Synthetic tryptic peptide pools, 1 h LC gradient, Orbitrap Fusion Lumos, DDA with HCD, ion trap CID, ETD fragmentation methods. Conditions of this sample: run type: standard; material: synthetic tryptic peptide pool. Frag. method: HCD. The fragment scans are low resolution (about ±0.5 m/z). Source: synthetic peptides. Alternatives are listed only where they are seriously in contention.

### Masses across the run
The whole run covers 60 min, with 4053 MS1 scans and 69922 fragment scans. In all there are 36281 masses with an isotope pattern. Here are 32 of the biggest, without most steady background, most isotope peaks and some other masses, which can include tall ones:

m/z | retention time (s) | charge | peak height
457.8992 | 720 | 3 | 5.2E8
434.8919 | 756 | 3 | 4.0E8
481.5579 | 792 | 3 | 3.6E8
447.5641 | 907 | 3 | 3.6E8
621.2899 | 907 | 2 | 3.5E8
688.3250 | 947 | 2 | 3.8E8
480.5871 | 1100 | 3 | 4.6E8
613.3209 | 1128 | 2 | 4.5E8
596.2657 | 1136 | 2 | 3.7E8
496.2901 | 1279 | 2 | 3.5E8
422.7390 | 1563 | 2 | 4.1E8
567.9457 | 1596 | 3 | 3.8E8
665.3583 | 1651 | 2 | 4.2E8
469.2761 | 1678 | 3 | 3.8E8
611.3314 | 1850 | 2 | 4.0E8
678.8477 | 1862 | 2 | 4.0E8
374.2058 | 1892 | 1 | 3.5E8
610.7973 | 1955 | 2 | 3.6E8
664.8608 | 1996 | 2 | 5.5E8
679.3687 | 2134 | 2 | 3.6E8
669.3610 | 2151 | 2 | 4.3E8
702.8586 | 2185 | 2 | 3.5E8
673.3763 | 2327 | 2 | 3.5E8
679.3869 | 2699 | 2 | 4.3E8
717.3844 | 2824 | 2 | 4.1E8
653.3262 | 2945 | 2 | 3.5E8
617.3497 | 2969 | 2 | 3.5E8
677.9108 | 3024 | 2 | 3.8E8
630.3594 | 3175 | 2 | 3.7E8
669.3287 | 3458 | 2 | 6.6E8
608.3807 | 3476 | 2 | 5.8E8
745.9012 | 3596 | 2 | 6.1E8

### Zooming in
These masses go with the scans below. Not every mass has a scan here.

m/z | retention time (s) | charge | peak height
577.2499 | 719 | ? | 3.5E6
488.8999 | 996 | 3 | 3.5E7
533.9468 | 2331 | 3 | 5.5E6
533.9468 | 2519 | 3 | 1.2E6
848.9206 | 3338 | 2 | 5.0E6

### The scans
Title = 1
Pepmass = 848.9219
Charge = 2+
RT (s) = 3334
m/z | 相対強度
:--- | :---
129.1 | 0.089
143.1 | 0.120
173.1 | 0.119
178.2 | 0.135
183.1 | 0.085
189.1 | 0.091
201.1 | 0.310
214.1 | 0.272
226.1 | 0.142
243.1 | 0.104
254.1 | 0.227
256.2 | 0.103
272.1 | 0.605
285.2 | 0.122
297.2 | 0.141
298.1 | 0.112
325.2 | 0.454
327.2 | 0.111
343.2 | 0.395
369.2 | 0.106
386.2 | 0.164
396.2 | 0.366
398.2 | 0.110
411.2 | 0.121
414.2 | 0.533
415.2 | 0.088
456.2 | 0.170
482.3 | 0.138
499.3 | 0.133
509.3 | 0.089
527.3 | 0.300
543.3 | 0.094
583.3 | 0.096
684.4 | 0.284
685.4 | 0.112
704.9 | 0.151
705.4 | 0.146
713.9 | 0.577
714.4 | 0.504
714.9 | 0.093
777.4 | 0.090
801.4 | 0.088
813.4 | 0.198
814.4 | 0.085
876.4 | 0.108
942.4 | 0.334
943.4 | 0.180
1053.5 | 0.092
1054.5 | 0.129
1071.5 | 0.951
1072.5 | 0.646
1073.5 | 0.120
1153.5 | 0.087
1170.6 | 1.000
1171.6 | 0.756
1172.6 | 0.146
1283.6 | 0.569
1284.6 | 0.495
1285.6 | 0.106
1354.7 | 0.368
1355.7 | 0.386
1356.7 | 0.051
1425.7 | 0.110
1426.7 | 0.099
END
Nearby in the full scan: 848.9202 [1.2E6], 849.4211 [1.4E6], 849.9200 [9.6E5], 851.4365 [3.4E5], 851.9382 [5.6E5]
Matched peaks:
b2	214.1
y2-H2O	254.1
y2	272.1
b3	285.2
y3-H2O	325.2
y3	343.2
y4-H2O	396.2
y4	414.2
y4 13C	415.2
b12	1283.6
b12 13C	1284.6
b13	1354.7
b13 13C	1355.7
b14	1425.7
b14 13C	1426.7
Top hit: NVAAPKDNEESQAAPR, probability 35%

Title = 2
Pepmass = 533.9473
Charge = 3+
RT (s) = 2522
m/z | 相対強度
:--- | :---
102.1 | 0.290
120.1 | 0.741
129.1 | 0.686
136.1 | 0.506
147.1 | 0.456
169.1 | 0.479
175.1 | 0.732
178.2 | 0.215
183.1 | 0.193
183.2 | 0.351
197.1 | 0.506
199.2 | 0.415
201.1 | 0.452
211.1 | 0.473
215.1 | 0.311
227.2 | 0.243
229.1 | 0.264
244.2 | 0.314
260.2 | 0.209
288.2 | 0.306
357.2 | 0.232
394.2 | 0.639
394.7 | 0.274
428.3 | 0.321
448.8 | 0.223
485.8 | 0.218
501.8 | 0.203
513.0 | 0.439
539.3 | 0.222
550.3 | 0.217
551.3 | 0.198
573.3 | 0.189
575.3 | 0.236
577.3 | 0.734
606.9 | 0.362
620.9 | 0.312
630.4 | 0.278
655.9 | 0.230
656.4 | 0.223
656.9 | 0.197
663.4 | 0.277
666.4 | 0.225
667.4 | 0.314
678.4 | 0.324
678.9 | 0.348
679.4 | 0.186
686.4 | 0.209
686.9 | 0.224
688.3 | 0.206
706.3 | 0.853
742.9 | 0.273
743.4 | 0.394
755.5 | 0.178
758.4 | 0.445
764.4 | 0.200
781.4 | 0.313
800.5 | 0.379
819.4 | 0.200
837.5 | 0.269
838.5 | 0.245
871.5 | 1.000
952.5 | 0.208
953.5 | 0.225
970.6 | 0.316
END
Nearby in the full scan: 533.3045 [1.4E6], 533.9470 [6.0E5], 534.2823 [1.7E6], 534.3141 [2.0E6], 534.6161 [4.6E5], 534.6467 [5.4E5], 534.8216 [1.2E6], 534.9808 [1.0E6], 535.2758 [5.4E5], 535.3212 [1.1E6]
Matched peaks:
y1	175.1
b3	244.2
y2	288.2
y9++	485.8
b9	630.4
y15++	678.9
y7	758.4
y8-H2O	837.5
y9	970.6
Top hit: ATAGGGSGADPGSRGLLR, probability 95%

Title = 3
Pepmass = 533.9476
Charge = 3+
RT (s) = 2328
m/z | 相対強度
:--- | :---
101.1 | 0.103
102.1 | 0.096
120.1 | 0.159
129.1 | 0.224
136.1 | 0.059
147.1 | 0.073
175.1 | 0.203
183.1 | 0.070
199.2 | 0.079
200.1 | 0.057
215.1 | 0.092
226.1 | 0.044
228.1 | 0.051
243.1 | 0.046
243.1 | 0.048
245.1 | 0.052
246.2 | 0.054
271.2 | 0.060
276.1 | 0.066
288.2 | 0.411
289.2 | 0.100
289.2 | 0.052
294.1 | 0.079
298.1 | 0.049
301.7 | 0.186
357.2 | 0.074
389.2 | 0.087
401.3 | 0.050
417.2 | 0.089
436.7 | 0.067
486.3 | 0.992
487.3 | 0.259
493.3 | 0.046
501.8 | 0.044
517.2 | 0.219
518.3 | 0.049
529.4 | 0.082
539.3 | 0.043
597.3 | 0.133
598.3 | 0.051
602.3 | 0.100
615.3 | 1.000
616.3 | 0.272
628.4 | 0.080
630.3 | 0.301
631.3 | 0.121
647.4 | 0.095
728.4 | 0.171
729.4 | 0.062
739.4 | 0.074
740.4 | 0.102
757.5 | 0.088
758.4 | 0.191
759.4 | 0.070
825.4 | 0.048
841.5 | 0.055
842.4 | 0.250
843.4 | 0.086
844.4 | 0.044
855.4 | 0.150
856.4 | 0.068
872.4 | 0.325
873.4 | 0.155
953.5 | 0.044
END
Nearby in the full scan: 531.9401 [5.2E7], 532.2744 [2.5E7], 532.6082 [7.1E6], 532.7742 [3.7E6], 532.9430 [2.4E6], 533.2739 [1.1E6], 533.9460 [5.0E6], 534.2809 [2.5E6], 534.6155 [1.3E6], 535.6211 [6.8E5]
Same precursor as scan 2, but 3 min earlier. The peaks in common include that scan's b9, y1, y2, y7 and y9++.
Matched peaks:
y1	175.1
b3-H2O	226.1
y2-NH3	271.2
y2	288.2
y3	401.3
y9++	486.3
y5-NH3	597.3
y5-NH3 13C	598.3
b9	630.3
b9 13C	631.3
y7-H2O	740.4
y7	758.4
y7 13C	759.4
b11	842.4
b11 13C	843.4
y8	855.4
y8 13C	856.4
Top hit: ATAGGGSGADPGSRGLLR, probability 65%; else KMGGAMAPPMKDLPR, probability 10%
The evidence is split between these peptides.

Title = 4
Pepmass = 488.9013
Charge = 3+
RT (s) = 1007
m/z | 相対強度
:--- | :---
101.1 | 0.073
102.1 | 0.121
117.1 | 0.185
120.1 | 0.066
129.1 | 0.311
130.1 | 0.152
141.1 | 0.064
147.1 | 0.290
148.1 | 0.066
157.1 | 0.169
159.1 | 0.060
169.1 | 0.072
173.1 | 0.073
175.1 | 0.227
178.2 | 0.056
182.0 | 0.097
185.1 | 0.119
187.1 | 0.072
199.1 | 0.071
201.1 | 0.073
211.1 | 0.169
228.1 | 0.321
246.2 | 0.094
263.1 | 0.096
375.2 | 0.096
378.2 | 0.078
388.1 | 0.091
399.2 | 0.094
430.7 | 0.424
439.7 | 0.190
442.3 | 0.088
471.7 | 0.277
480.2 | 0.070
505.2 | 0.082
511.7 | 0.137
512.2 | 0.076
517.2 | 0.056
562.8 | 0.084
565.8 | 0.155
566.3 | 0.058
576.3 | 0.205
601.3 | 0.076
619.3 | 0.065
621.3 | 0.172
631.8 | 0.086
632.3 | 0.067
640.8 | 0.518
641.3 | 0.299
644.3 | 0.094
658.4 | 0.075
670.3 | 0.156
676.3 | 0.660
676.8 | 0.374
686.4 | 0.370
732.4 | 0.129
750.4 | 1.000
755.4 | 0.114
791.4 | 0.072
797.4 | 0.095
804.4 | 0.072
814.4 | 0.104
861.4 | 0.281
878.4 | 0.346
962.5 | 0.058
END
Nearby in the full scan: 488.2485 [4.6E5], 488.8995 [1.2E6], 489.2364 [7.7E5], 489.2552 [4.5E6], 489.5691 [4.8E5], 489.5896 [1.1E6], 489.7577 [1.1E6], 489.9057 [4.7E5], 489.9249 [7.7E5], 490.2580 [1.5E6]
Matched peaks: no ion series assigned
Top hit: no reliable match

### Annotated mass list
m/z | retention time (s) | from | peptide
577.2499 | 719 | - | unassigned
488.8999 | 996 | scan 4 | unassigned
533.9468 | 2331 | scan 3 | ATAGGGSGADPGSRGLLR (uncertain)
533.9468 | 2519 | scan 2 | ATAGGGSGADPGSRGLLR
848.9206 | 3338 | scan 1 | NVAAPKDNEESQAAPR (only a guess)